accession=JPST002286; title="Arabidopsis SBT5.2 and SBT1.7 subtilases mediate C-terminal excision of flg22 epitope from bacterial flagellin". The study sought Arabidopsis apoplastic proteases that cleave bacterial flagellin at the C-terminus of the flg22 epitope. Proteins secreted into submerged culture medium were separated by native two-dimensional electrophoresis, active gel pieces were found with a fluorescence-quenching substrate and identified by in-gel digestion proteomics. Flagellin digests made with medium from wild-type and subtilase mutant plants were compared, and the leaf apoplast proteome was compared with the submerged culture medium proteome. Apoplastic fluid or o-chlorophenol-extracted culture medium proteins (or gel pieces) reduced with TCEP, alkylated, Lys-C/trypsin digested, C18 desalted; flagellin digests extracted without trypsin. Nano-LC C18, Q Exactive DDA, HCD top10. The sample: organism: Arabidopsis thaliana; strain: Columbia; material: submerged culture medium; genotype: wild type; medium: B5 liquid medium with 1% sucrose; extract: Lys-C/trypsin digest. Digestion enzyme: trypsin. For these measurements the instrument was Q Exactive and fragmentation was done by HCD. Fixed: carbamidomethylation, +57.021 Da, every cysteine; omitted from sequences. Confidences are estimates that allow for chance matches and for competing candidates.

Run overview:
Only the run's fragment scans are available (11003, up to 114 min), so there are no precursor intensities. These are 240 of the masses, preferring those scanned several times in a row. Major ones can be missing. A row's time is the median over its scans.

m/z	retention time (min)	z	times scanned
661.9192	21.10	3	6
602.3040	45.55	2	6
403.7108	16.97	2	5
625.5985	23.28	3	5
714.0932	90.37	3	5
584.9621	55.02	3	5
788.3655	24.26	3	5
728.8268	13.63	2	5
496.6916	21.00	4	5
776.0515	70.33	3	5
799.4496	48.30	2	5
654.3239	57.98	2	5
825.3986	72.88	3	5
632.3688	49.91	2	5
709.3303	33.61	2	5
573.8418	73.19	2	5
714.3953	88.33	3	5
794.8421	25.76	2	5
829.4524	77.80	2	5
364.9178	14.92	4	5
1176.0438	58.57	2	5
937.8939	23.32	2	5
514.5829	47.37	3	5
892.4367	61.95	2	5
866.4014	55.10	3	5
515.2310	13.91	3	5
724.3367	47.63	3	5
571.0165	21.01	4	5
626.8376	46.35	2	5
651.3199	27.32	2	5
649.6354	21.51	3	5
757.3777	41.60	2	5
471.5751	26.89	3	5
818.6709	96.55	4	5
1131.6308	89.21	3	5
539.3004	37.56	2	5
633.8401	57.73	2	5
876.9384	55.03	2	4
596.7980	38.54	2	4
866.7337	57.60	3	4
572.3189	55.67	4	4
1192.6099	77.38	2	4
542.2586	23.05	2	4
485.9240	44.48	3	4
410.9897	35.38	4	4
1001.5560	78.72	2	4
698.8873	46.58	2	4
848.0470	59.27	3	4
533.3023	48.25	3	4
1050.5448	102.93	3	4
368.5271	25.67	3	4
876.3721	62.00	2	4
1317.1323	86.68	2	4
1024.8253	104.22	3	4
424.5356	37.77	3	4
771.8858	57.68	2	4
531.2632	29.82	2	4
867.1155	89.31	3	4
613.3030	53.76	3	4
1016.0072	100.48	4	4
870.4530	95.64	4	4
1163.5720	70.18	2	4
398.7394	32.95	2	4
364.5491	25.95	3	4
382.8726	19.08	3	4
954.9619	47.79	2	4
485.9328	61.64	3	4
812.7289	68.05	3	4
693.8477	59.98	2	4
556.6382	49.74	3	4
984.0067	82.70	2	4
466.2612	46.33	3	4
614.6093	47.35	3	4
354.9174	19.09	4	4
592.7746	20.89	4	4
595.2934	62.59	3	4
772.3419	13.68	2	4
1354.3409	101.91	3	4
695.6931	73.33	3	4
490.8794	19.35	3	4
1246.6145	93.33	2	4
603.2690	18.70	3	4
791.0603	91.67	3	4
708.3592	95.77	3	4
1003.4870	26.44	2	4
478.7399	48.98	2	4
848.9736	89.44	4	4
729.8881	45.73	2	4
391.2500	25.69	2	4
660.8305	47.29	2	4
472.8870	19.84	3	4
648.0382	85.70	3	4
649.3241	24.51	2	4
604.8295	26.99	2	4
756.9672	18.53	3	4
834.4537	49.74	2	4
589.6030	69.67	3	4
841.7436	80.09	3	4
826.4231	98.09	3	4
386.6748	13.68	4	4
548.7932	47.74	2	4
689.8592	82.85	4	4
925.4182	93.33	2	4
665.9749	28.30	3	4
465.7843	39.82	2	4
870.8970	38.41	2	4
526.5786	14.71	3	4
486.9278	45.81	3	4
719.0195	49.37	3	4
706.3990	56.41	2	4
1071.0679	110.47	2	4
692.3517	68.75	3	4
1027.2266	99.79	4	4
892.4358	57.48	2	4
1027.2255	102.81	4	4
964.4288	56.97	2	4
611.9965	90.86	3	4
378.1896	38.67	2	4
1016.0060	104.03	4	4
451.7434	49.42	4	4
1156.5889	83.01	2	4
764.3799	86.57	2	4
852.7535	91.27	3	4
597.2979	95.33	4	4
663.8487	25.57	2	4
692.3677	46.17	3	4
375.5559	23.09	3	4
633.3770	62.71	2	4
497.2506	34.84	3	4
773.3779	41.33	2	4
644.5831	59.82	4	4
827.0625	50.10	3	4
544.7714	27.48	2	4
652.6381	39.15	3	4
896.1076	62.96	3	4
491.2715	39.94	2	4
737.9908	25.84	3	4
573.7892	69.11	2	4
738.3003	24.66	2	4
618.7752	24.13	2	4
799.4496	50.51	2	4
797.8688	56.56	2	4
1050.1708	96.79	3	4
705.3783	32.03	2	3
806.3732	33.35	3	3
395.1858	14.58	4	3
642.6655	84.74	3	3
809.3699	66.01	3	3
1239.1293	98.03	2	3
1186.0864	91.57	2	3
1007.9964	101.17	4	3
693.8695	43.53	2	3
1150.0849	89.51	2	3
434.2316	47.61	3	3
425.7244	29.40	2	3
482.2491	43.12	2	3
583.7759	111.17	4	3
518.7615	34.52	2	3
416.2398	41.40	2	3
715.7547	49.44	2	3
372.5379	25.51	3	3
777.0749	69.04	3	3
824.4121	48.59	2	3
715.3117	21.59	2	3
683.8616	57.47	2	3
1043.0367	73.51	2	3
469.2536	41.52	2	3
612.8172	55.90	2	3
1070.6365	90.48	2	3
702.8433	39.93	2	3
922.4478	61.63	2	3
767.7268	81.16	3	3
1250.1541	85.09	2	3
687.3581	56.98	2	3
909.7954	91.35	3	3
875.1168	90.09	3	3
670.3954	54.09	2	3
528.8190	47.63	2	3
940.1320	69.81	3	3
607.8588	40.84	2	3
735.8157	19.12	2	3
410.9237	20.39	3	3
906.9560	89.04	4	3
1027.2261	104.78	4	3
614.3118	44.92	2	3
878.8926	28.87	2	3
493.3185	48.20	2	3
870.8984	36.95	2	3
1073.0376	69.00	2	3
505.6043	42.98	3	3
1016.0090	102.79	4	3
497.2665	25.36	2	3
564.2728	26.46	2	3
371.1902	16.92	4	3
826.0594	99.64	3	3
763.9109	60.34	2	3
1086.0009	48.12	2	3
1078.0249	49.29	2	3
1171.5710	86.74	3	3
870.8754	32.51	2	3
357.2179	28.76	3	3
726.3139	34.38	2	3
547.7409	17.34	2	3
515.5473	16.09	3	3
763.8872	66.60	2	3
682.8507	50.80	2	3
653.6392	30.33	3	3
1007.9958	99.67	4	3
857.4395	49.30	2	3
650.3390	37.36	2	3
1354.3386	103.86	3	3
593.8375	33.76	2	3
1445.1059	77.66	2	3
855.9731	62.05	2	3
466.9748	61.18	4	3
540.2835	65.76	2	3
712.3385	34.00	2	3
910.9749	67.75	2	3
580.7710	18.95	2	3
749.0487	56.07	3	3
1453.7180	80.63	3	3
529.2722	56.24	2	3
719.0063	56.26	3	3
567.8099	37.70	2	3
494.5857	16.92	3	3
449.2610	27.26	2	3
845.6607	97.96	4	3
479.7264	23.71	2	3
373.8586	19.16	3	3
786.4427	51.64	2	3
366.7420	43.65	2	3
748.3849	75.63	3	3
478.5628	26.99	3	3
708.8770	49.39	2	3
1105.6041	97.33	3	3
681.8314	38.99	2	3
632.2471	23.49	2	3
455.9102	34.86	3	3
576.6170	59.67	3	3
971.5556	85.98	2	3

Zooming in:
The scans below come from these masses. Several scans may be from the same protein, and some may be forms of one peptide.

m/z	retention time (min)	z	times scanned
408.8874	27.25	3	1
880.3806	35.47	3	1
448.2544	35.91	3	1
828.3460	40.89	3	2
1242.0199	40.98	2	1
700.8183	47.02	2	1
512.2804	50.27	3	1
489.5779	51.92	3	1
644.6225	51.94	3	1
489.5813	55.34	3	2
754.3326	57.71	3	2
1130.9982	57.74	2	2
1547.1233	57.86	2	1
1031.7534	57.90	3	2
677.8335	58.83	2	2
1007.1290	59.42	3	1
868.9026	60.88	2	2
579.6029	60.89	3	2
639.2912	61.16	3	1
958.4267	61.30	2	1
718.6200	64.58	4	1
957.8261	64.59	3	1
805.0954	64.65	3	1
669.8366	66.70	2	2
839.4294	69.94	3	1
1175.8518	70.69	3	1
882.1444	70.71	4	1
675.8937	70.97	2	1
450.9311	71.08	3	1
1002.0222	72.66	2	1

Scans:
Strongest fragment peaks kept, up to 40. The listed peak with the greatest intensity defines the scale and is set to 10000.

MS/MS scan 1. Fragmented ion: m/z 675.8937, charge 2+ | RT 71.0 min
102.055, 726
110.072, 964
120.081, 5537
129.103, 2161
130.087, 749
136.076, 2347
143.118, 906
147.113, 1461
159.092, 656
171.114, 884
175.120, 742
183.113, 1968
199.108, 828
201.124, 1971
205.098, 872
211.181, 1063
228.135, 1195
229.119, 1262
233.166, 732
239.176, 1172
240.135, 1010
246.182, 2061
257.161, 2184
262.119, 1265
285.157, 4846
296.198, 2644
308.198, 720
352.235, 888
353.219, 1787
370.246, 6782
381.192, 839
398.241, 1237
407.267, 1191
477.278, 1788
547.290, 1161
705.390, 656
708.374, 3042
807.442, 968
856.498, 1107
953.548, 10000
Peak assignments:
147.113	y1
246.182	y2
547.290	y4
856.498	y7
953.548	y8
477.278	y8^2+
228.135	b3
285.157	b4
398.241	b5
129.103	y1-18
130.087	y1-17
257.161	a4
370.246	a5
308.198	LPP internal
407.267	PPLV internal
708.374	PPLVWD internal
159.092	Imm-W
Ranking:
* GGLGLPPLVWDVK (confidence 99%)
Source protein: Pathogenesis-related protein 1 (ATCAPE4, Q9SW04, Arabidopsis thaliana)

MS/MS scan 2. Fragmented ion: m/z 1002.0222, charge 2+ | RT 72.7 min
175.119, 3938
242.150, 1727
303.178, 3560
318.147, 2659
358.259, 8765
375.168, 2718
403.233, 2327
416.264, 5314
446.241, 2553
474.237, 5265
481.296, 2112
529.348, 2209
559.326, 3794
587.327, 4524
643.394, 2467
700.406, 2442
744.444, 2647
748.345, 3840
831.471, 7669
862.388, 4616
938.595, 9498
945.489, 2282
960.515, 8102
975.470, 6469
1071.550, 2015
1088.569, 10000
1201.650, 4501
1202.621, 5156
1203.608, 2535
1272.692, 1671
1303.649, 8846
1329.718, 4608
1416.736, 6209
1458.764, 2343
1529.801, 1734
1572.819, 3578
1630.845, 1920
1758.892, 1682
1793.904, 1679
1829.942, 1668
Peak assignments:
175.119	y1
748.345	y7
862.388	y8
975.470	y9
1088.569	y10
1303.649	y12
1416.736	y13
1572.819	y15
945.489	y18^2+
587.327	b6
700.406	b7
559.326	a6
318.147	PGY internal
375.168	PGYG internal
474.237	PGYGV internal
Ranking:
* LPGYGVITNIINGGLECGR (confidence 99%)
Source protein: Basic endochitinase B (CHI-B, P19171, Arabidopsis thaliana)

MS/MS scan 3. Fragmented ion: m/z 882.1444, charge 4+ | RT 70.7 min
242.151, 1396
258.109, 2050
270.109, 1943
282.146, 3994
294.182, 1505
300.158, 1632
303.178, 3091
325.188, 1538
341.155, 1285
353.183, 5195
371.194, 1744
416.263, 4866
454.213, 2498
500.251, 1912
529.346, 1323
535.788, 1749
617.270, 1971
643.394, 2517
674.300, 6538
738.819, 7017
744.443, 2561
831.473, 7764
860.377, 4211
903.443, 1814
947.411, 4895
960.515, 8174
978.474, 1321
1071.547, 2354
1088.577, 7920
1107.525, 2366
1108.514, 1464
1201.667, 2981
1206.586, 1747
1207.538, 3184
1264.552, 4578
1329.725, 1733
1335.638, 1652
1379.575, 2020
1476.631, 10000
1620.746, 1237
Peak assignments:
294.182	y2
454.213	y3
674.300	y5
860.377	y6
947.411	y7
1207.538	y9
1264.552	y10
1379.575	y11
1476.631	y12
738.819	y12^2+
300.158	b3
371.194	b4
1620.746	b16
282.146	b3-18
353.183	b4-18
500.251	b5-18
242.151	VAA internal
270.109	PDG internal
Ranking:
* EVAAFFGQTSHETTGGWATAPDGPYSWGYCFK (confidence 90%)
Source protein: Basic endochitinase B (CHI-B, P19171, Arabidopsis thaliana)

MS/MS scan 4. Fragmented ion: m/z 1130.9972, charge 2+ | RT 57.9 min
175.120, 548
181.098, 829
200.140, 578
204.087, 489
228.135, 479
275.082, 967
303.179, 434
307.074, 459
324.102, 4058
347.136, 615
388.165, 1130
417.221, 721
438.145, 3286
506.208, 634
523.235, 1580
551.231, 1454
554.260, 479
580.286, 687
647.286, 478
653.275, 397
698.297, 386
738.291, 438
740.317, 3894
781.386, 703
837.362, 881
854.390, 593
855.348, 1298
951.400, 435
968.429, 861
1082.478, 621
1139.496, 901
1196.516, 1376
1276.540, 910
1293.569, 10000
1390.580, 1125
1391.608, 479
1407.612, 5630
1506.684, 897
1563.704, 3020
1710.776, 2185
Peak assignments:
175.120	y1
303.179	y2
417.221	y3
580.286	y4
740.317	y5
855.348	y6
1082.478	y8
1139.496	y9
1196.516	y10
647.286	y11^2+
1407.612	y12
1506.684	y13
1563.704	y14
1710.776	y15
324.102	b2
438.145	b3
551.231	b4
698.297	b5
854.390	b7
968.429	b8
1293.569	b12
1390.580	y12-17
738.291	b6-17
837.362	b7-17
951.400	b8-17
1276.540	b12-17
523.235	a4
200.140	NI-28 internal
228.135	NI internal
275.082	CN internal
388.165	CNI internal
554.260	PGGNLD internal
Ranking:
* YCNIFGVNPGGNLDCYNQR (confidence 99%)
Source protein: Basic endochitinase B (CHI-B, P19171, Arabidopsis thaliana)

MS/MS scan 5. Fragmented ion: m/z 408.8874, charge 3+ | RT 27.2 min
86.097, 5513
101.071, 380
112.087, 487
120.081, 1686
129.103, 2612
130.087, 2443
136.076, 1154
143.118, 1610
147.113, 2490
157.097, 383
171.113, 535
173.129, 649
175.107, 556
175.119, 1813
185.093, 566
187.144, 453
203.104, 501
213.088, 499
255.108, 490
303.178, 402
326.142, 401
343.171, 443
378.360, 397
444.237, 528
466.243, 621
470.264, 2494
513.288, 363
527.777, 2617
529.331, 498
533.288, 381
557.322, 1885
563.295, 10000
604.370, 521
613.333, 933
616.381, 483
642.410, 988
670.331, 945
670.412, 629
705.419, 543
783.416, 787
Peak assignments:
175.119	y1
303.178	y2
466.243	y3
670.331	y5
783.416	y6
470.264	y7^2+
527.777	y8^2+
563.295	y9^2+
171.113	b2
143.118	a2
343.171	ADR internal
86.097	Imm-L/I
101.071	Imm-Q
112.087	Imm-R-17
120.081	Imm-F
136.076	Imm-Y
Ranking:
* VADRIGFYQR (confidence 99%)
Source protein: Basic endochitinase B (CHI-B, P19171, Arabidopsis thaliana)

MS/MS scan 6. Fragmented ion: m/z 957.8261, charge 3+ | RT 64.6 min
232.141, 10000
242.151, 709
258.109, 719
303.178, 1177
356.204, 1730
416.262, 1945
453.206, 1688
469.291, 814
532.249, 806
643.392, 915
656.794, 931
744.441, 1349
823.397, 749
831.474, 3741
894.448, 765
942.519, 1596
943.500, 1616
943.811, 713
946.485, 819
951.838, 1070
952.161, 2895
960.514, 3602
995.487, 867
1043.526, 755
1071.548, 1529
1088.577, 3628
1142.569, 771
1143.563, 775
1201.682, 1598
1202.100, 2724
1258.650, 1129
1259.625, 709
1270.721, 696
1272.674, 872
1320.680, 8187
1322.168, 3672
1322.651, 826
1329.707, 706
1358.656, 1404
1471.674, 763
Peak assignments:
232.141	y2
532.249	y5
453.206	y8^2+
1043.526	y20^2+
1202.100	y23^2+
1258.650	y24^2+
356.204	b4
469.291	b5
942.519	b10
1320.680	b26^2+
1471.674	y14-17
303.178	b7-18^2+
951.838	p-18^3+
952.161	p-17^3+
Ranking:
* AAGRLPGYGVITNIINGGLECGRGQDGR (confidence 90%)
Source protein: Basic endochitinase B (CHI-B, P19171, Arabidopsis thaliana)

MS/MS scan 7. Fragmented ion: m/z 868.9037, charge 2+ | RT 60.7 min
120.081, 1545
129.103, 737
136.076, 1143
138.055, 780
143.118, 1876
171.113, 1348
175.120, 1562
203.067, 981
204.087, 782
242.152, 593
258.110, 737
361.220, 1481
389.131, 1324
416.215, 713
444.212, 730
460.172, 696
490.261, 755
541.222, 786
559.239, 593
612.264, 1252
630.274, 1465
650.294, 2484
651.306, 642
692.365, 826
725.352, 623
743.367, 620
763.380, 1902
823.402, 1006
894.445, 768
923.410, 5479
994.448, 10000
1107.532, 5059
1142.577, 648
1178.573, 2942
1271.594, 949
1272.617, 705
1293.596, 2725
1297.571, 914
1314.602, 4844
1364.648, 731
Peak assignments:
175.120	y1
361.220	y3
490.261	y4
650.294	y5
763.380	y6
923.410	y7
994.448	y8
1107.532	y9
1178.573	y10
1293.596	y11
171.113	b2
444.212	b5
559.239	b6
630.274	b7
541.222	b6-18
612.264	b7-18
725.352	b8-18
143.118	a2
416.215	a5
203.067	SD internal
258.110	ADA internal
389.131	SDAD internal
Ranking:
* GLSDADALACLCESVR (confidence 99%)
Source protein: Bifunctional inhibitor/lipid-transfer protein/seed storage 2S albumin superfamily protein (At4g22505, F4JLV7, Arabidopsis thaliana)

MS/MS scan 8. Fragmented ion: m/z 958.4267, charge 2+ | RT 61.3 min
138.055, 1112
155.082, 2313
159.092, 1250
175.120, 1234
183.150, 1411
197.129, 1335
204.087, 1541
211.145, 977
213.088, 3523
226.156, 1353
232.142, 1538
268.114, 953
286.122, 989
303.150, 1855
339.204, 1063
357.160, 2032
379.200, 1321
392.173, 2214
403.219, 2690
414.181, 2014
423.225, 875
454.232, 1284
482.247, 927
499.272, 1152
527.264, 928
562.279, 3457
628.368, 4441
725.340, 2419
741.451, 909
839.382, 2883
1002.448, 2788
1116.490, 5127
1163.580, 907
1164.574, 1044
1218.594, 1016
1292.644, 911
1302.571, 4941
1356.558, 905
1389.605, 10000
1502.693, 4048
Peak assignments:
175.120	y1
232.142	y2
392.173	y3
562.279	y5
725.340	y6
839.382	y7
1002.448	y8
1116.490	y9
1302.571	y10
1389.605	y11
1502.693	y12
155.082	b2
286.122	b3
414.181	b4
527.264	b5
268.114	b3-18
499.272	a5
357.160	PMQ internal
159.092	Imm-W
Ranking:
* GPMQLSWNYNYGLCGR (confidence 90%)
Source protein: Basic endochitinase B (CHI-B, P19171, Arabidopsis thaliana)

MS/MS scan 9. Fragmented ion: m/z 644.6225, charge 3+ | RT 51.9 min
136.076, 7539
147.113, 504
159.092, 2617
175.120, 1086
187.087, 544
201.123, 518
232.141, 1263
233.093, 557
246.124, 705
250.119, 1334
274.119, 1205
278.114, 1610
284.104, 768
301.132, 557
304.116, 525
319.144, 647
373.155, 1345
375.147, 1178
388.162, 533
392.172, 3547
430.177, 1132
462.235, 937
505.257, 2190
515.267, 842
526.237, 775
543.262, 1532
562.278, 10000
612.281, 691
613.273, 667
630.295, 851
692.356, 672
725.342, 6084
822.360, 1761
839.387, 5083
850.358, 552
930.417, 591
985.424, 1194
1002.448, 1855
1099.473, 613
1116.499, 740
Compared with scan 8, the neutral mass is about 16.01 Da heavier. The peaks in common include scan 8's y1, y2, y3, y5, y6, y7, y8 and y9. Shifted by that mass: that scan's b4 to 430.177, b5 to 543.262.
Peak assignments:
175.120	y1
232.141	y2
392.172	y3
505.257	y4
562.278	y5
725.342	y6
839.387	y7
1002.448	y8
1116.499	y9
430.177	b4
543.262	b5
630.295	b6
930.417	b8
375.147	y3-17
822.360	y7-17
985.424	y8-17
1099.473	y9-17
526.237	b5-17
612.281	b6-18
613.273	b6-17
515.267	a5
201.123	LS internal
246.124	SW-28 internal
250.119	NY-28 internal
274.119	SW internal
278.114	NY internal
301.132	WN internal
373.155	PM(ox)Q internal
388.162	SWN internal
136.076	Imm-Y
159.092	Imm-W
Ranking:
* GPM(ox)QLSWNYNYGLCGR (confidence 99%)
Source protein: Basic endochitinase B (CHI-B, P19171, Arabidopsis thaliana)

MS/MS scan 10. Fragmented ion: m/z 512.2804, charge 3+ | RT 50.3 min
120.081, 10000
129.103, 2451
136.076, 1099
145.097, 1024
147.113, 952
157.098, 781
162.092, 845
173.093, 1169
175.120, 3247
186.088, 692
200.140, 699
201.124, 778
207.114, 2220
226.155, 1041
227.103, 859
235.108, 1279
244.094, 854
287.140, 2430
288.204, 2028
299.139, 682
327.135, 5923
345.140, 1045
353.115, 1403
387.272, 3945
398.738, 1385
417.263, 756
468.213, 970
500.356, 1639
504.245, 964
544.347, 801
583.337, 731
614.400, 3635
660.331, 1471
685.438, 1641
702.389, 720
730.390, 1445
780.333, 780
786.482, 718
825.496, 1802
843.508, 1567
Peak assignments:
175.120	y1
288.204	y2
387.272	y3
500.356	y4
614.400	y5
685.438	y6
786.482	y7
843.508	y8
235.108	b2
825.496	y8-18
207.114	a2
145.097	TA-28 internal
173.093	TA internal
186.088	AN internal
244.094	AGD internal
345.140	TAGD internal
120.081	Imm-F
Ranking:
* FSTAGDIGTANIVLR (confidence 99%)
Source protein: Proliferating cellular nuclear antigen 1 (PCNA, Q9M7Q7, Arabidopsis thaliana) (or a close relative)

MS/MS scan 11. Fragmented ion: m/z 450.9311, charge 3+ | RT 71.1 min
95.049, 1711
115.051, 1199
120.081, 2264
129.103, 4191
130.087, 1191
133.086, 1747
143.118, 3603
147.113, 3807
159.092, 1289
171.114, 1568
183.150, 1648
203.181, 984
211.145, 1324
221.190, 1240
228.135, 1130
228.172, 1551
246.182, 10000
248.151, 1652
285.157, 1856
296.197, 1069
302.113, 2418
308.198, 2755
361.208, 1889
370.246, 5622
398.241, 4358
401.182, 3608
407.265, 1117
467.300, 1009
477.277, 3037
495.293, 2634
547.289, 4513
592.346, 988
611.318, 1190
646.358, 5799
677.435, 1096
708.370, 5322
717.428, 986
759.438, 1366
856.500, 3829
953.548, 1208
Same neutral mass as scan 1, in a different charge state and at about the same time. Shared peaks include that scan's b4, b5, y1, y2, y4, y7, y8 and y8^2+.
Peak assignments:
147.113	y1
246.182	y2
361.208	y3
547.289	y4
646.358	y5
759.438	y6
856.500	y7
953.548	y8
477.277	y8^2+
115.051	b2
228.135	b3
285.157	b4
398.241	b5
495.293	b6
592.346	b7
129.103	y1-18
130.087	y1-17
228.172	y2-18
370.246	a5
467.300	a6
143.118	GL-28 internal
171.114	GL internal
183.150	LP-28 internal
211.145	LP internal
302.113	WD internal
308.198	LPP internal
401.182	VWD internal
407.265	PPLV internal
611.318	PLVWD internal
708.370	PPLVWD internal
159.092	Imm-W
Ranking:
* GGLGLPPLVWDVK (confidence 99%)
Source protein: Pathogenesis-related protein 1 (ATCAPE4, Q9SW04, Arabidopsis thaliana)

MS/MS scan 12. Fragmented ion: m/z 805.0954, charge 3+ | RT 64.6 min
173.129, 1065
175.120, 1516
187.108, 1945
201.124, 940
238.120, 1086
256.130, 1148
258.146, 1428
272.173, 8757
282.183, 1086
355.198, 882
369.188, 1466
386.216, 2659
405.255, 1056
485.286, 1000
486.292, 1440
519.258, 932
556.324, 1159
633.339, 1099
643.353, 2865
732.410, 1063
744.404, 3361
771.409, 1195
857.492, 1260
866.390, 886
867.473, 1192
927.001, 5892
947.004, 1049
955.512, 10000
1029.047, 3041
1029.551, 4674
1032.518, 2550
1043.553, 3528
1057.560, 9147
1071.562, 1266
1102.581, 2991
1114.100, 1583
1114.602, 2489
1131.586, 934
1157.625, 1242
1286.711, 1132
Peak assignments:
175.120	y1
386.216	y3
485.286	y4
556.324	y5
643.353	y6
744.404	y7
857.492	y8
1043.553	y10
771.409	y14^2+
927.001	y17^2+
955.512	y18^2+
1029.047	y19^2+
1057.560	y20^2+
1114.100	y21^2+
1157.625	y22^2+
187.108	b2
369.188	y3-17
947.004	y18-17^2+
282.183	b3-18
173.129	SI-28 internal
201.124	SI internal
238.120	GPT-18 internal
256.130	GPT internal
258.146	SIG internal
355.198	SAVP internal
1029.551	y19^2+ iso1
1114.602	y21^2+ iso1
Ranking:
* VSIGFGPTINRIDGELTSAVPNR (confidence 99%)
Source protein: Outer membrane protein (PSPTO_1720, Q885W1, Pseudomonas syringae)

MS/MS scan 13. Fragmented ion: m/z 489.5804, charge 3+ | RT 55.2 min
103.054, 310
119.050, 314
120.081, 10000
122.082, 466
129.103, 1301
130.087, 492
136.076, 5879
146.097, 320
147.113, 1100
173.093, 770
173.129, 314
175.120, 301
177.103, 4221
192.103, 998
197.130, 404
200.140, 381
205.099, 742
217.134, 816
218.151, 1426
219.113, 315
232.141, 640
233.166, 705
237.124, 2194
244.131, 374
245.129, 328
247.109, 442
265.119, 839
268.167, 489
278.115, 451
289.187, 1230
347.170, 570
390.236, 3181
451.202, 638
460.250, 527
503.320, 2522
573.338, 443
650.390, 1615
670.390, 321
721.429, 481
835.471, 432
Peak assignments:
147.113	y1
218.151	y2
289.187	y3
390.236	y4
503.320	y5
650.390	y6
721.429	y7
835.471	y8
205.099	b2
129.103	y1-18
130.087	y1-17
200.140	y2-18
451.202	b4-18
177.103	a2
173.093	TA internal
219.113	AF internal
237.124	YT-28 internal
244.131	TAA internal
247.109	YT-18 internal
265.119	YT internal
278.115	YN internal
120.081	Imm-F
136.076	Imm-Y
Ranking:
* GFYTYNAFITAAK (confidence 99%)
Source protein: Basic endochitinase B (CHI-B, P19171, Arabidopsis thaliana)

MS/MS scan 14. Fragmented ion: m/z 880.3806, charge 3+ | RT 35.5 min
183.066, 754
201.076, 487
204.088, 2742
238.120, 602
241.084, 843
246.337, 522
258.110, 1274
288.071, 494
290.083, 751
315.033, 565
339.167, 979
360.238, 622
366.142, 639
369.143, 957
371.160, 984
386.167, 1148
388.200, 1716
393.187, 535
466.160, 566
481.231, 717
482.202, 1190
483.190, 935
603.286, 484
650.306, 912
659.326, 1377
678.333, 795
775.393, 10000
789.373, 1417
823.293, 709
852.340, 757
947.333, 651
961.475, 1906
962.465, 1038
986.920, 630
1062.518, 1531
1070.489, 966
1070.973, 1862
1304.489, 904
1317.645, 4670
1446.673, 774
Peak assignments:
360.238	y3
678.333	y6
775.393	y7
388.200	y7^2+
961.475	y8
481.231	y8^2+
1062.518	y9
1317.645	y12
659.326	y12^2+
1446.673	y13
258.110	b2
386.167	b3
241.084	b2-17
369.143	b3-17
482.202	b4-18
483.190	b4-17
852.340	b8-18
1304.489	b11-18
290.083	CE internal
371.160	PASD internal
Ranking:
* QEQNPASDYCEPSATWPCASGKR (confidence 90%)
Source protein: Basic endochitinase B (CHI-B, P19171, Arabidopsis thaliana)

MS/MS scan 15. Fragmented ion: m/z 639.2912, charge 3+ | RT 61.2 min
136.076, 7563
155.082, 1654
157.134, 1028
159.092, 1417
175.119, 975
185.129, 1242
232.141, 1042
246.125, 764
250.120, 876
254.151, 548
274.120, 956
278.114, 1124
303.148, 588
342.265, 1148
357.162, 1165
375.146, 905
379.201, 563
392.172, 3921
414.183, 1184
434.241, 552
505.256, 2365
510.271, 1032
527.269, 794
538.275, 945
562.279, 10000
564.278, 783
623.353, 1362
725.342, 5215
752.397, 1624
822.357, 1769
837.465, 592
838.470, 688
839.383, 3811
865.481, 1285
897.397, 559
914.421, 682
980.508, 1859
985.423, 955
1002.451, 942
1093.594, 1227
The same neutral mass as scan 8, at another charge and at about the same time. The peaks in common include scan 8's b5, y1, y2, y3, y5, y6, y7 and y8.
Peak assignments:
175.119	y1
232.141	y2
392.172	y3
505.256	y4
562.279	y5
725.342	y6
839.383	y7
1002.451	y8
155.082	b2
414.183	b4
527.269	b5
914.421	b8
375.146	y3-17
822.357	y7-17
985.423	y8-17
897.397	b8-17
246.125	SW-28 internal
250.120	NY-28 internal
274.120	SW internal
278.114	NY internal
357.162	PMQ internal
136.076	Imm-Y
159.092	Imm-W
Ranking:
* GPMQLSWNYNYGLCGR (confidence 99%)
Source protein: Basic endochitinase B (CHI-B, P19171, Arabidopsis thaliana)
Likely co-fragmented peptide: LALDLEIATYR/2 at m/z 639.36, with b2 185.129, y4 510.271, y5 623.353, y6 752.397, y7 865.481, y8 980.508, y9 1093.594

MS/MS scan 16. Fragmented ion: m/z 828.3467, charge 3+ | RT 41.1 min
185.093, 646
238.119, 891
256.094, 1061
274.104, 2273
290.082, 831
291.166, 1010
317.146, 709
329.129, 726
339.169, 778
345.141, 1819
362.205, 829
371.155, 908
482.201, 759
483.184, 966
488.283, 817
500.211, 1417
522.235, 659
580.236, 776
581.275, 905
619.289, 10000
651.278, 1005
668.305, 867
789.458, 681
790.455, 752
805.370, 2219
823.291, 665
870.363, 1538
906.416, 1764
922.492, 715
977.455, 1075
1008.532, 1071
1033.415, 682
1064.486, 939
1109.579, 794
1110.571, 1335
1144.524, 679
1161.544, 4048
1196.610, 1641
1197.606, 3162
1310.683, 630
Against scan 14, the neutral mass is about 156.10 Da lighter. Moved by the same mass: that scan's y6 to 522.235 (y5 here), y7 to 619.289 (y6 here), y8 to 805.370 (y7 here), y9 to 906.416 (y8 here), y12 to 1161.544 (y11 here).
Peak assignments:
291.166	y3
362.205	y4
522.235	y5
619.289	y6
805.370	y7
906.416	y8
977.455	y9
1064.486	y10
1161.544	y11
581.275	y11^2+
500.211	b4
668.305	b6
870.363	b8
1144.524	y11-17
482.201	b4-18
483.184	b4-17
580.236	b5-17
651.278	b6-17
185.093	PS internal
256.094	ASD-18 internal
274.104	ASD internal
290.082	CE internal
329.129	PCA internal
371.155	PASD internal
Ranking:
* QEQNPASDYCEPSATWPCASGK (confidence 99%)
Source protein: Basic endochitinase B (CHI-B, P19171, Arabidopsis thaliana)

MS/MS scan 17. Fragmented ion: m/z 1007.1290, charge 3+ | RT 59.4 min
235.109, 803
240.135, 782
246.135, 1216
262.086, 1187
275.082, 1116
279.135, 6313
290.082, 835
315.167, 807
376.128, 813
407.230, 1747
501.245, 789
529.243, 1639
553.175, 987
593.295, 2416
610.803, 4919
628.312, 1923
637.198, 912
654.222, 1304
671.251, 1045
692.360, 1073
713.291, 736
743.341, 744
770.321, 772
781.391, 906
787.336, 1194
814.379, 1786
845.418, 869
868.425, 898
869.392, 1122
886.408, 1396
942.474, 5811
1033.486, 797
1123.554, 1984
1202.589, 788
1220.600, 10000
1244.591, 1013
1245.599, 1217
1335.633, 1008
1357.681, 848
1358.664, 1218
Peak assignments:
279.135	y2
407.230	y3
593.295	y5
692.360	y6
1123.554	y10
1220.600	y11
610.803	y11^2+
1335.633	y12
787.336	b8
886.408	b9
1033.486	b10
1202.589	y11-18
713.291	b7-17
770.321	b8-17
869.392	b9-17
262.086	TC internal
275.082	CN internal
290.082	CE internal
315.167	GEK internal
376.128	TCN internal
529.243	PPGNY internal
553.175	CNYD internal
628.312	PPGNYV internal
Ranking:
* VVCENGAGVFITCNYDPPGNYVGEKPY (confidence 90%)
Source protein: Pathogenesis-related protein 1 (ATCAPE4, Q9SW04, Arabidopsis thaliana)

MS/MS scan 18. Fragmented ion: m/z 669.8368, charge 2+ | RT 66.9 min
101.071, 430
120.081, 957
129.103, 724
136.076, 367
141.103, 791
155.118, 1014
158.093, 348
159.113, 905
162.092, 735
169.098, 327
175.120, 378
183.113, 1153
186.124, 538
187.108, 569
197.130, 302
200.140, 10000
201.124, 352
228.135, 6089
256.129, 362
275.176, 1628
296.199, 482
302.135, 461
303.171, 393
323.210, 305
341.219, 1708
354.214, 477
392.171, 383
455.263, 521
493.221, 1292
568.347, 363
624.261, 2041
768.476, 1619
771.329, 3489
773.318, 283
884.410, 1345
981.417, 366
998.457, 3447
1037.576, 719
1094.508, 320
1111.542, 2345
Peak assignments:
175.120	y1
392.171	y3
493.221	y4
624.261	y5
771.329	y6
884.410	y7
998.457	y8
1111.542	y9
228.135	b2
341.219	b3
455.263	b4
568.347	b5
158.093	y1-17
1094.508	y9-17
323.210	b3-18
200.140	a2
120.081	Imm-F
Ranking:
* NIINLFMTCGR (confidence 99%)
Source protein: Bifunctional inhibitor/lipid-transfer protein/seed storage 2S albumin superfamily protein (At4g22505, F4JLV7, Arabidopsis thaliana)

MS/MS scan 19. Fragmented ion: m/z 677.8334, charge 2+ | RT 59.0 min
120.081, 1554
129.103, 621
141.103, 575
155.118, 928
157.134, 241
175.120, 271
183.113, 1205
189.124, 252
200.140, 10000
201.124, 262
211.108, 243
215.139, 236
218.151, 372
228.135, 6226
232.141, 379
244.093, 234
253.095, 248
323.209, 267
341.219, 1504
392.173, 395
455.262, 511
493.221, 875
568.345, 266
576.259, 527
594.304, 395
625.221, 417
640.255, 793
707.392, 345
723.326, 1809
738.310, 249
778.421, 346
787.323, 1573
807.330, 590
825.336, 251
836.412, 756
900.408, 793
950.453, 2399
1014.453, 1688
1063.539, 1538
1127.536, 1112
Relative to scan 18, this peptide measures about 15.99 Da heavier. Shared peaks include scan 18's b2, b3, b4, b5, y1, y3 and y4. Moved by the same mass: scan 18's y5 to 640.255, y6 to 787.323, y7 to 900.408, y8 to 1014.453, y9 to 1127.536.
Peak assignments:
175.120	y1
232.141	y2
392.173	y3
493.221	y4
640.255	y5
787.323	y6
900.408	y7
1014.453	y8
1127.536	y9
228.135	b2
341.219	b3
455.262	b4
568.345	b5
576.259	y5-64
723.326	y6-64
836.412	y7-64
950.453	y8-64
1063.539	y9-64
211.108	b2-17
323.209	b3-18
200.140	a2
120.081	Imm-F
Ranking:
* NIINLFM(ox)TCGR (confidence 99%)
Source protein: Bifunctional inhibitor/lipid-transfer protein/seed storage 2S albumin superfamily protein (At4g22505, F4JLV7, Arabidopsis thaliana)

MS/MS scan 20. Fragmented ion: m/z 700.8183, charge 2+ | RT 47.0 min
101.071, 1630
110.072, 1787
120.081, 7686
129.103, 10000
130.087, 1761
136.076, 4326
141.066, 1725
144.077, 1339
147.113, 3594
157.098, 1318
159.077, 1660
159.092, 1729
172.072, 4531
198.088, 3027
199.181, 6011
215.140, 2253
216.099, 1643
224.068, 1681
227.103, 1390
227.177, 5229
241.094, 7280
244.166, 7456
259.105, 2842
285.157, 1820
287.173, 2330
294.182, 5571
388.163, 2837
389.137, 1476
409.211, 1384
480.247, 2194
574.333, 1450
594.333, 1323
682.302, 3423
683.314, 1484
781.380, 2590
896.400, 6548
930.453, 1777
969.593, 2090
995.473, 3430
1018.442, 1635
Peak assignments:
147.113	y1
294.182	y2
409.211	y3
480.247	y4
682.302	y6
781.380	y7
896.400	y8
995.473	y9
172.072	b2
259.105	b3
129.103	y1-18
130.087	y1-17
241.094	b3-18
388.163	b4-18
144.077	a2
120.081	Imm-F
Ranking:
* NGSFVDVSDADFK (confidence 99%)
Source protein: Alkyl hydroperoxide reductase C (ahpC, Q880P6, Pseudomonas syringae)

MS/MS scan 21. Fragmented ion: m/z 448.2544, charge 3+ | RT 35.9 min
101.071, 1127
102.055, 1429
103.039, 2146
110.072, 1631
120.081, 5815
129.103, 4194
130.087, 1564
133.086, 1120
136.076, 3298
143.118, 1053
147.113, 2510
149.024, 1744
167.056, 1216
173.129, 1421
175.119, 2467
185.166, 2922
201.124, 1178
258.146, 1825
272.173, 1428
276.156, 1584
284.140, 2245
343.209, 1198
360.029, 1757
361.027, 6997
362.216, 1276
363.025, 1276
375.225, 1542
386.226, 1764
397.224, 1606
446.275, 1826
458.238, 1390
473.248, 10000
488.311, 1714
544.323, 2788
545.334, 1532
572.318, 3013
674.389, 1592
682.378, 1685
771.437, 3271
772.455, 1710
Peak assignments:
147.113	y1
276.156	y2
375.225	y3
488.311	y4
674.389	y5
771.437	y6
386.226	y6^2+
473.248	b4
572.318	b5
129.103	y1-18
130.087	y1-17
258.146	y2-18
544.323	a5
397.224	PWL internal
101.071	Imm-Q
102.055	Imm-E
Ranking:
* SRTQVPWLVEK (confidence 99%)
Source protein: Alcohol dehydrogenase class-3 (ADH2, Q96533, Arabidopsis thaliana)

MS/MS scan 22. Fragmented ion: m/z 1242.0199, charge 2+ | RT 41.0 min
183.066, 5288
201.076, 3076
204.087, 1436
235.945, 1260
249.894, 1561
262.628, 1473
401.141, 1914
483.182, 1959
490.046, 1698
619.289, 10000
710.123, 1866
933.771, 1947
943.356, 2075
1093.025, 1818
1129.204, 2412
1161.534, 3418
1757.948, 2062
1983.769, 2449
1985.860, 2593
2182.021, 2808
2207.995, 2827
Peak assignments:
619.289	y6
1161.534	y11
483.182	b4-17
Ranking:
* QEQNPASDYCEPSATWPCASGK (confidence 60%)
Source protein: Basic endochitinase B (CHI-B, P19171, Arabidopsis thaliana), if the peptide is right

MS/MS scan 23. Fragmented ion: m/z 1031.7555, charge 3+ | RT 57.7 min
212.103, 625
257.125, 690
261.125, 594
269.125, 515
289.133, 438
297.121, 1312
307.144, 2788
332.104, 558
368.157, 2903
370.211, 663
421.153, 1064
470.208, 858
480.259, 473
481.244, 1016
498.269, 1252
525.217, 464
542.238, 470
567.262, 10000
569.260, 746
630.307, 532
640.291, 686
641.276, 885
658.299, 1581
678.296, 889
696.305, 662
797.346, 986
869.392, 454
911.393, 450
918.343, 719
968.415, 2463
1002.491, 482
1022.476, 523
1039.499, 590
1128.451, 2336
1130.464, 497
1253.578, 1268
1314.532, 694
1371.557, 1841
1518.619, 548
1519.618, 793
Peak assignments:
307.144	y2
470.208	y3
567.262	y4
696.305	y5
797.346	y6
911.393	y7
968.415	y8
1128.451	y9
1314.532	y10
1371.557	y11
1518.619	y12
257.125	b3
498.269	b6
658.299	b7
869.392	b9
1039.499	b11
289.133	y2-18
678.296	y5-18
297.121	b4-17
368.157	b5-17
480.259	b6-18
481.244	b6-17
640.291	b7-18
641.276	b7-17
1022.476	b11-17
630.307	a7
212.103	PN internal
261.125	PY internal
269.125	PNG internal
332.104	CGN internal
421.153	PYC internal
542.238	PNGLC internal
1519.618	y12 iso1
Ranking:
* QAGGALCPNGLCCSEFGWCGNTEPYCK (confidence 99%)
Source protein: Basic endochitinase B (CHI-B, P19171, Arabidopsis thaliana)

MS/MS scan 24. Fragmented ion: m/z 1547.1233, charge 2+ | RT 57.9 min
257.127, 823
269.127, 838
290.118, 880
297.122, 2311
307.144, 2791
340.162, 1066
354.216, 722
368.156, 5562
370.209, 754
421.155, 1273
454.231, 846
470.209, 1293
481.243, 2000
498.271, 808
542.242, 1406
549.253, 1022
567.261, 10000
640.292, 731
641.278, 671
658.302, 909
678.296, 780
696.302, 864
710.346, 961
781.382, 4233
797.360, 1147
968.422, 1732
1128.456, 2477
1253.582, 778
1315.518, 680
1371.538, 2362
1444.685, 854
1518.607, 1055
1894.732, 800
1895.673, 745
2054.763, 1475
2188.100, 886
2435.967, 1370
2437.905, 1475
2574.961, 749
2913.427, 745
The same neutral mass as scan 23, at another charge and at about the same time. The peaks in common include that scan's y3, y4, y5, y6, y8, y9, y11 and y12.
Peak assignments:
307.144	y2
470.209	y3
567.261	y4
696.302	y5
797.360	y6
968.422	y8
1128.456	y9
1371.538	y11
1518.607	y12
1894.732	y15
2054.763	y16
2435.967	y20
257.127	b3
498.271	b6
658.302	b7
290.118	y2-17
549.253	y4-18
678.296	y5-18
297.122	b4-17
368.156	b5-17
481.243	b6-17
640.292	b7-18
641.278	b7-17
269.127	PNG internal
421.155	PYC internal
542.242	PNGLC internal
Ranking:
* QAGGALCPNGLCCSEFGWCGNTEPYCK (confidence 99%)
Source protein: Basic endochitinase B (CHI-B, P19171, Arabidopsis thaliana)

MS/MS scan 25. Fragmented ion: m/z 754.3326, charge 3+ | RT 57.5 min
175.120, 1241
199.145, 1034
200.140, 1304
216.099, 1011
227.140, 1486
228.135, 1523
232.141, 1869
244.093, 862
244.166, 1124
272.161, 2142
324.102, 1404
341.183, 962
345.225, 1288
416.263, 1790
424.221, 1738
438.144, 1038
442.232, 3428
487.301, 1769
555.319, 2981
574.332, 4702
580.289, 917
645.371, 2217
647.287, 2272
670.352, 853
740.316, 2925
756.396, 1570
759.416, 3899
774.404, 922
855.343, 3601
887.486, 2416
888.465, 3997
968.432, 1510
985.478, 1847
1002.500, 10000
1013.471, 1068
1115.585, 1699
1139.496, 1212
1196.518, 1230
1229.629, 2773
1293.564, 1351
The same neutral mass as scan 4, at another charge and at about the same time. Recurring here: that scan's b12, y1, y4, y5, y6, y9, y10 and y11^2+.
Peak assignments:
175.120	y1
580.289	y4
740.316	y5
855.343	y6
1139.496	y9
1196.518	y10
647.287	y11^2+
324.102	b2
438.144	b3
968.432	b8
1293.564	b12
Ranking:
* YCNIFGVNPGGNLDCYNQR (confidence 99%)
Source protein: Basic endochitinase B (CHI-B, P19171, Arabidopsis thaliana)

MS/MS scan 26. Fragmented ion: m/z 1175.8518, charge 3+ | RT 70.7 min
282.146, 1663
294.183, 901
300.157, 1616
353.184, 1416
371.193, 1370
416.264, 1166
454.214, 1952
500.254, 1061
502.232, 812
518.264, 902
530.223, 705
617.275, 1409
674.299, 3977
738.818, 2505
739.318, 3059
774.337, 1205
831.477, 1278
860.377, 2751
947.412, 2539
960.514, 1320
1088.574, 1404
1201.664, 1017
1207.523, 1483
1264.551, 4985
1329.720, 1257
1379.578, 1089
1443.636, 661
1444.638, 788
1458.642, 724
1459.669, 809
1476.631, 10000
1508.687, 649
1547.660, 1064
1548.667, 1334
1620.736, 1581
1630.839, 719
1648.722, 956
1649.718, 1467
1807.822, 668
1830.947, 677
Same neutral mass as scan 3, at another charge and at about the same time. Recurring here: scan 3's y5, y6, y7, y9, y10, y11, y12 and y12^2+.
Peak assignments:
294.183	y2
454.214	y3
617.275	y4
674.299	y5
860.377	y6
947.412	y7
1207.523	y9
1264.551	y10
1379.578	y11
1476.631	y12
738.818	y12^2+
1547.660	y13
774.337	y13^2+
1648.722	y14
300.157	b3
371.193	b4
518.264	b5
1620.736	b16
282.146	b3-18
353.184	b4-18
500.254	b5-18
530.223	PDGPY internal
739.318	y12^2+ iso1
1548.667	y13 iso1
1649.718	y14 iso1
Ranking:
* EVAAFFGQTSHETTGGWATAPDGPYSWGYCFK (confidence 99%)
Source protein: Basic endochitinase B (CHI-B, P19171, Arabidopsis thaliana)

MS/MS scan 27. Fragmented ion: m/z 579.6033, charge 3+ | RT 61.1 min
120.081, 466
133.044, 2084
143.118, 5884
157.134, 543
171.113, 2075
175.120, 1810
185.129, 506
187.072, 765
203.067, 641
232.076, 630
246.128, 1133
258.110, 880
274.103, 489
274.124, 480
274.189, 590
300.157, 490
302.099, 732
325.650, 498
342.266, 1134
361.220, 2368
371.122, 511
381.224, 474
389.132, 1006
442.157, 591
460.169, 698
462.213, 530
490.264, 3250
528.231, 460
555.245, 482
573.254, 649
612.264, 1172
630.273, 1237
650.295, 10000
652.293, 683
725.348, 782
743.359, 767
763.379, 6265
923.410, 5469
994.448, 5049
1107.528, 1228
Same neutral mass as scan 7, in a different charge state and at about the same time. Recurring here: that scan's y1, y3, y4, y5, y6, y7, y8 and y9.
Peak assignments:
175.120	y1
274.189	y2
361.220	y3
490.264	y4
650.295	y5
325.650	y5^2+
763.379	y6
923.410	y7
462.213	y7^2+
994.448	y8
1107.528	y9
171.113	b2
630.273	b7
743.359	b8
612.264	b7-18
725.348	b8-18
143.118	a2
157.134	AL-28 internal
185.129	AL internal
187.072	DA internal
203.067	SD internal
232.076	AC internal
246.128	CL-28 internal
258.110	ADA internal
274.103	SDA internal
274.124	CL internal
300.157	DAL internal
302.099	DAD internal
389.132	SDAD internal
133.044	Imm-C(cam)
Ranking:
* GLSDADALACLCESVR (confidence 99%)
Source protein: Bifunctional inhibitor/lipid-transfer protein/seed storage 2S albumin superfamily protein (At4g22505, F4JLV7, Arabidopsis thaliana)

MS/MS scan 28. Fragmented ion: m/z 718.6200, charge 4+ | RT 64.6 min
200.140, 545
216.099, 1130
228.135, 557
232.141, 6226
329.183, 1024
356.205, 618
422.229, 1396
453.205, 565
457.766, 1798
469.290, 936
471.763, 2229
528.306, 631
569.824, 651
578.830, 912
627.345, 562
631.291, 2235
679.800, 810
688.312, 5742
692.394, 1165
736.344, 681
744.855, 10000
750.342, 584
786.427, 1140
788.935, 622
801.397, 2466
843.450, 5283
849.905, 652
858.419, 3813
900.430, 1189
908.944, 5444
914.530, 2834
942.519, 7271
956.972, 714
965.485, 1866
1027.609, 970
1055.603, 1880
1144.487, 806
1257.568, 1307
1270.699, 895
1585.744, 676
The same neutral mass as scan 6, in a different charge state and at about the same time. The peaks in common include scan 6's b4, b5, b10, y2 and y8^2+.
Peak assignments:
232.141	y2
453.205	y8^2+
631.291	y12^2+
688.312	y13^2+
744.855	y14^2+
801.397	y15^2+
858.419	y16^2+
908.944	y17^2+
965.485	y18^2+
356.205	b4
469.290	b5
786.427	b8
843.450	b9
422.229	b9^2+
942.519	b10
471.763	b10^2+
1055.603	b11
528.306	b11^2+
578.830	b12^2+
1270.699	b13
692.394	b14^2+
679.800	y13-17^2+
736.344	y14-17^2+
849.905	y16-17^2+
900.430	y17-17^2+
956.972	y18-17^2+
569.824	b12-18^2+
1027.609	a11
200.140	NI-28 internal
216.099	TN internal
228.135	NI internal
329.183	ITN internal
Ranking:
* AAGRLPGYGVITNIINGGLECGRGQDGR (confidence 90%)
Source protein: Basic endochitinase B (CHI-B, P19171, Arabidopsis thaliana)

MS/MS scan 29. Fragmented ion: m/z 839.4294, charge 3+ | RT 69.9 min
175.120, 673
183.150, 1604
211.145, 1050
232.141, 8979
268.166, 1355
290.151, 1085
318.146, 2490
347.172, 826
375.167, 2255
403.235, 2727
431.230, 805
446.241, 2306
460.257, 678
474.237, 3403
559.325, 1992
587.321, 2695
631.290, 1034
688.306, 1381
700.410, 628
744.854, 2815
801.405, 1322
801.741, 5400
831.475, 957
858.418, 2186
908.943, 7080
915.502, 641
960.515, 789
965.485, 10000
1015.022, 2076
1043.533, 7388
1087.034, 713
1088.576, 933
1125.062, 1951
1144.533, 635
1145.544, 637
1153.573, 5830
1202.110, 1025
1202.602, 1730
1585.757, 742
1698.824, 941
Relative to scan 28, the neutral mass is about 355.18 Da lighter. The peaks in common include scan 28's y2, y12^2+, y13^2+, y14^2+, y15^2+, y16^2+, y17^2+ and y18^2+. Moved by the same mass: that scan's b10 to 587.321 (b6 here), b11 to 700.410 (b7 here), b13 to 915.502 (b9 here).
Peak assignments:
175.120	y1
232.141	y2
347.172	y3
631.290	y12^2+
688.306	y13^2+
744.854	y14^2+
801.405	y15^2+
858.418	y16^2+
908.943	y17^2+
965.485	y18^2+
1015.022	y19^2+
1043.533	y20^2+
1125.062	y21^2+
1153.573	y22^2+
1202.110	y23^2+
801.741	y23^3+
211.145	b2
268.166	b3
431.230	b4
587.321	b6
700.410	b7
915.502	b9
183.150	a2
403.235	a4
559.325	a6
318.146	PGY internal
375.167	PGYG internal
474.237	PGYGV internal
1202.602	y23^2+ iso1
Ranking:
* LPGYGVITNIINGGLECGRGQDGR (confidence 99%)
Source protein: Basic endochitinase B (CHI-B, P19171, Arabidopsis thaliana)

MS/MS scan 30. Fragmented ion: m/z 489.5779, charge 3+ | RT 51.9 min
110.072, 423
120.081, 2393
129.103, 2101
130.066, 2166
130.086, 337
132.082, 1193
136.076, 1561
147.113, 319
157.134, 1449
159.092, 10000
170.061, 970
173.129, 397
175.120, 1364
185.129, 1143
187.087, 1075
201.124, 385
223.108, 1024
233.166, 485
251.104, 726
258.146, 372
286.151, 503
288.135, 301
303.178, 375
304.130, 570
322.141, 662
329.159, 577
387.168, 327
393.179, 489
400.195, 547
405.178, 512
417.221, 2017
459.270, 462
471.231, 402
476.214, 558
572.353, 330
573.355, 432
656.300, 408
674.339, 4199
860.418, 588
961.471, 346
Peak assignments:
175.120	y1
303.178	y2
417.221	y3
674.339	y5
860.418	y6
961.471	y7
185.129	b2
286.151	y2-17
400.195	y3-17
471.231	y4-17
329.159	y5-17^2+
157.134	a2
223.108	SY-28 internal
251.104	SY internal
288.135	TW internal
304.130	ASY-18 internal
322.141	ASY internal
393.179	ASYA internal
136.076	Imm-Y
159.092	Imm-W
Ranking:
* IASYATWWANQR (confidence 75%)
* LASYATWWANQR (confidence 20%)
Leucine and isoleucine cannot be told apart here.
Source protein: Pathogenesis-related protein 1 (ATCAPE4, Q9SW04, Arabidopsis thaliana)

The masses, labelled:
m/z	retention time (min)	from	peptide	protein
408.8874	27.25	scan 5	VADRIGFYQR	CHI-B
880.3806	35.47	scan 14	QEQNPASDYCEPSATWPCASGKR	CHI-B
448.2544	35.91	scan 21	SRTQVPWLVEK	ADH2
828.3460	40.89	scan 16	QEQNPASDYCEPSATWPCASGK	CHI-B
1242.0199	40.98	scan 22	QEQNPASDYCEPSATWPCASGK (uncertain)	CHI-B, if the peptide is right
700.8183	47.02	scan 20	NGSFVDVSDADFK	ahpC
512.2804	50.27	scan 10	FSTAGDIGTANIVLR	PCNA (or a close relative)
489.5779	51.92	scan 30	IASYATWWANQR (I or L uncertain)	ATCAPE4
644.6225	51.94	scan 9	GPM(ox)QLSWNYNYGLCGR	CHI-B
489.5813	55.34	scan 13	GFYTYNAFITAAK	CHI-B
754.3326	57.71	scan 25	YCNIFGVNPGGNLDCYNQR	CHI-B
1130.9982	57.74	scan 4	YCNIFGVNPGGNLDCYNQR	CHI-B
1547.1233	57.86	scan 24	QAGGALCPNGLCCSEFGWCGNTEPYCK	CHI-B
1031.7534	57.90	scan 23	QAGGALCPNGLCCSEFGWCGNTEPYCK	CHI-B
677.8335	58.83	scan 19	NIINLFM(ox)TCGR	Bifunctional inhibitor/lipid-transfer protein/seed storage 2S albumin superfamily protein (F4JLV7)
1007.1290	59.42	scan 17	VVCENGAGVFITCNYDPPGNYVGEKPY	ATCAPE4
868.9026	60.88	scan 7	GLSDADALACLCESVR	Bifunctional inhibitor/lipid-transfer protein/seed storage 2S albumin superfamily protein (F4JLV7)
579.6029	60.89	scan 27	GLSDADALACLCESVR	Bifunctional inhibitor/lipid-transfer protein/seed storage 2S albumin superfamily protein (F4JLV7)
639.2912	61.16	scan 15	GPMQLSWNYNYGLCGR	CHI-B
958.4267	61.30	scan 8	GPMQLSWNYNYGLCGR	CHI-B
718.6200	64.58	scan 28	AAGRLPGYGVITNIINGGLECGRGQDGR	CHI-B
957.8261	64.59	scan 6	AAGRLPGYGVITNIINGGLECGRGQDGR	CHI-B
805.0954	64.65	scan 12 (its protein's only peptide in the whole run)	VSIGFGPTINRIDGELTSAVPNR	Outer membrane protein (Q885W1) (rests on one peptide)
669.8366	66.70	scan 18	NIINLFMTCGR	Bifunctional inhibitor/lipid-transfer protein/seed storage 2S albumin superfamily protein (F4JLV7)
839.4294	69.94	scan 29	LPGYGVITNIINGGLECGRGQDGR	CHI-B
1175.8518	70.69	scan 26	EVAAFFGQTSHETTGGWATAPDGPYSWGYCFK	CHI-B
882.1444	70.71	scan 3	EVAAFFGQTSHETTGGWATAPDGPYSWGYCFK	CHI-B
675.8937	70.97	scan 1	GGLGLPPLVWDVK	ATCAPE4
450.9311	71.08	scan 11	GGLGLPPLVWDVK	ATCAPE4
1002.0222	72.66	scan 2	LPGYGVITNIINGGLECGR	CHI-B

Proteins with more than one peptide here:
- Scans 1, 11, 17 and 30: 3 peptides of Pathogenesis-related protein 1 (ATCAPE4, Q9SW04, Arabidopsis thaliana). These scans cover residues 87-111 and 184-210 of its 210 residues.
- Scans 2, 3, 4, 5, 6, 8, 9, 13, 14, 15, 16, 23, 24, 25, 26, 28 and 29: 11 peptides of Basic endochitinase B (CHI-B, P19171, Arabidopsis thaliana). These scans cover residues 39-65, 111-123, 140-194, 199-214 and 268-324 of its 335 residues. Scan 22 may belong here too.
- Scans 7, 18, 19 and 27: 2 peptides of Bifunctional inhibitor/lipid-transfer protein/seed storage 2S albumin superfamily protein (At4g22505, F4JLV7, Arabidopsis thaliana). These scans cover residues 487-502 and 511-521 of its 530 residues.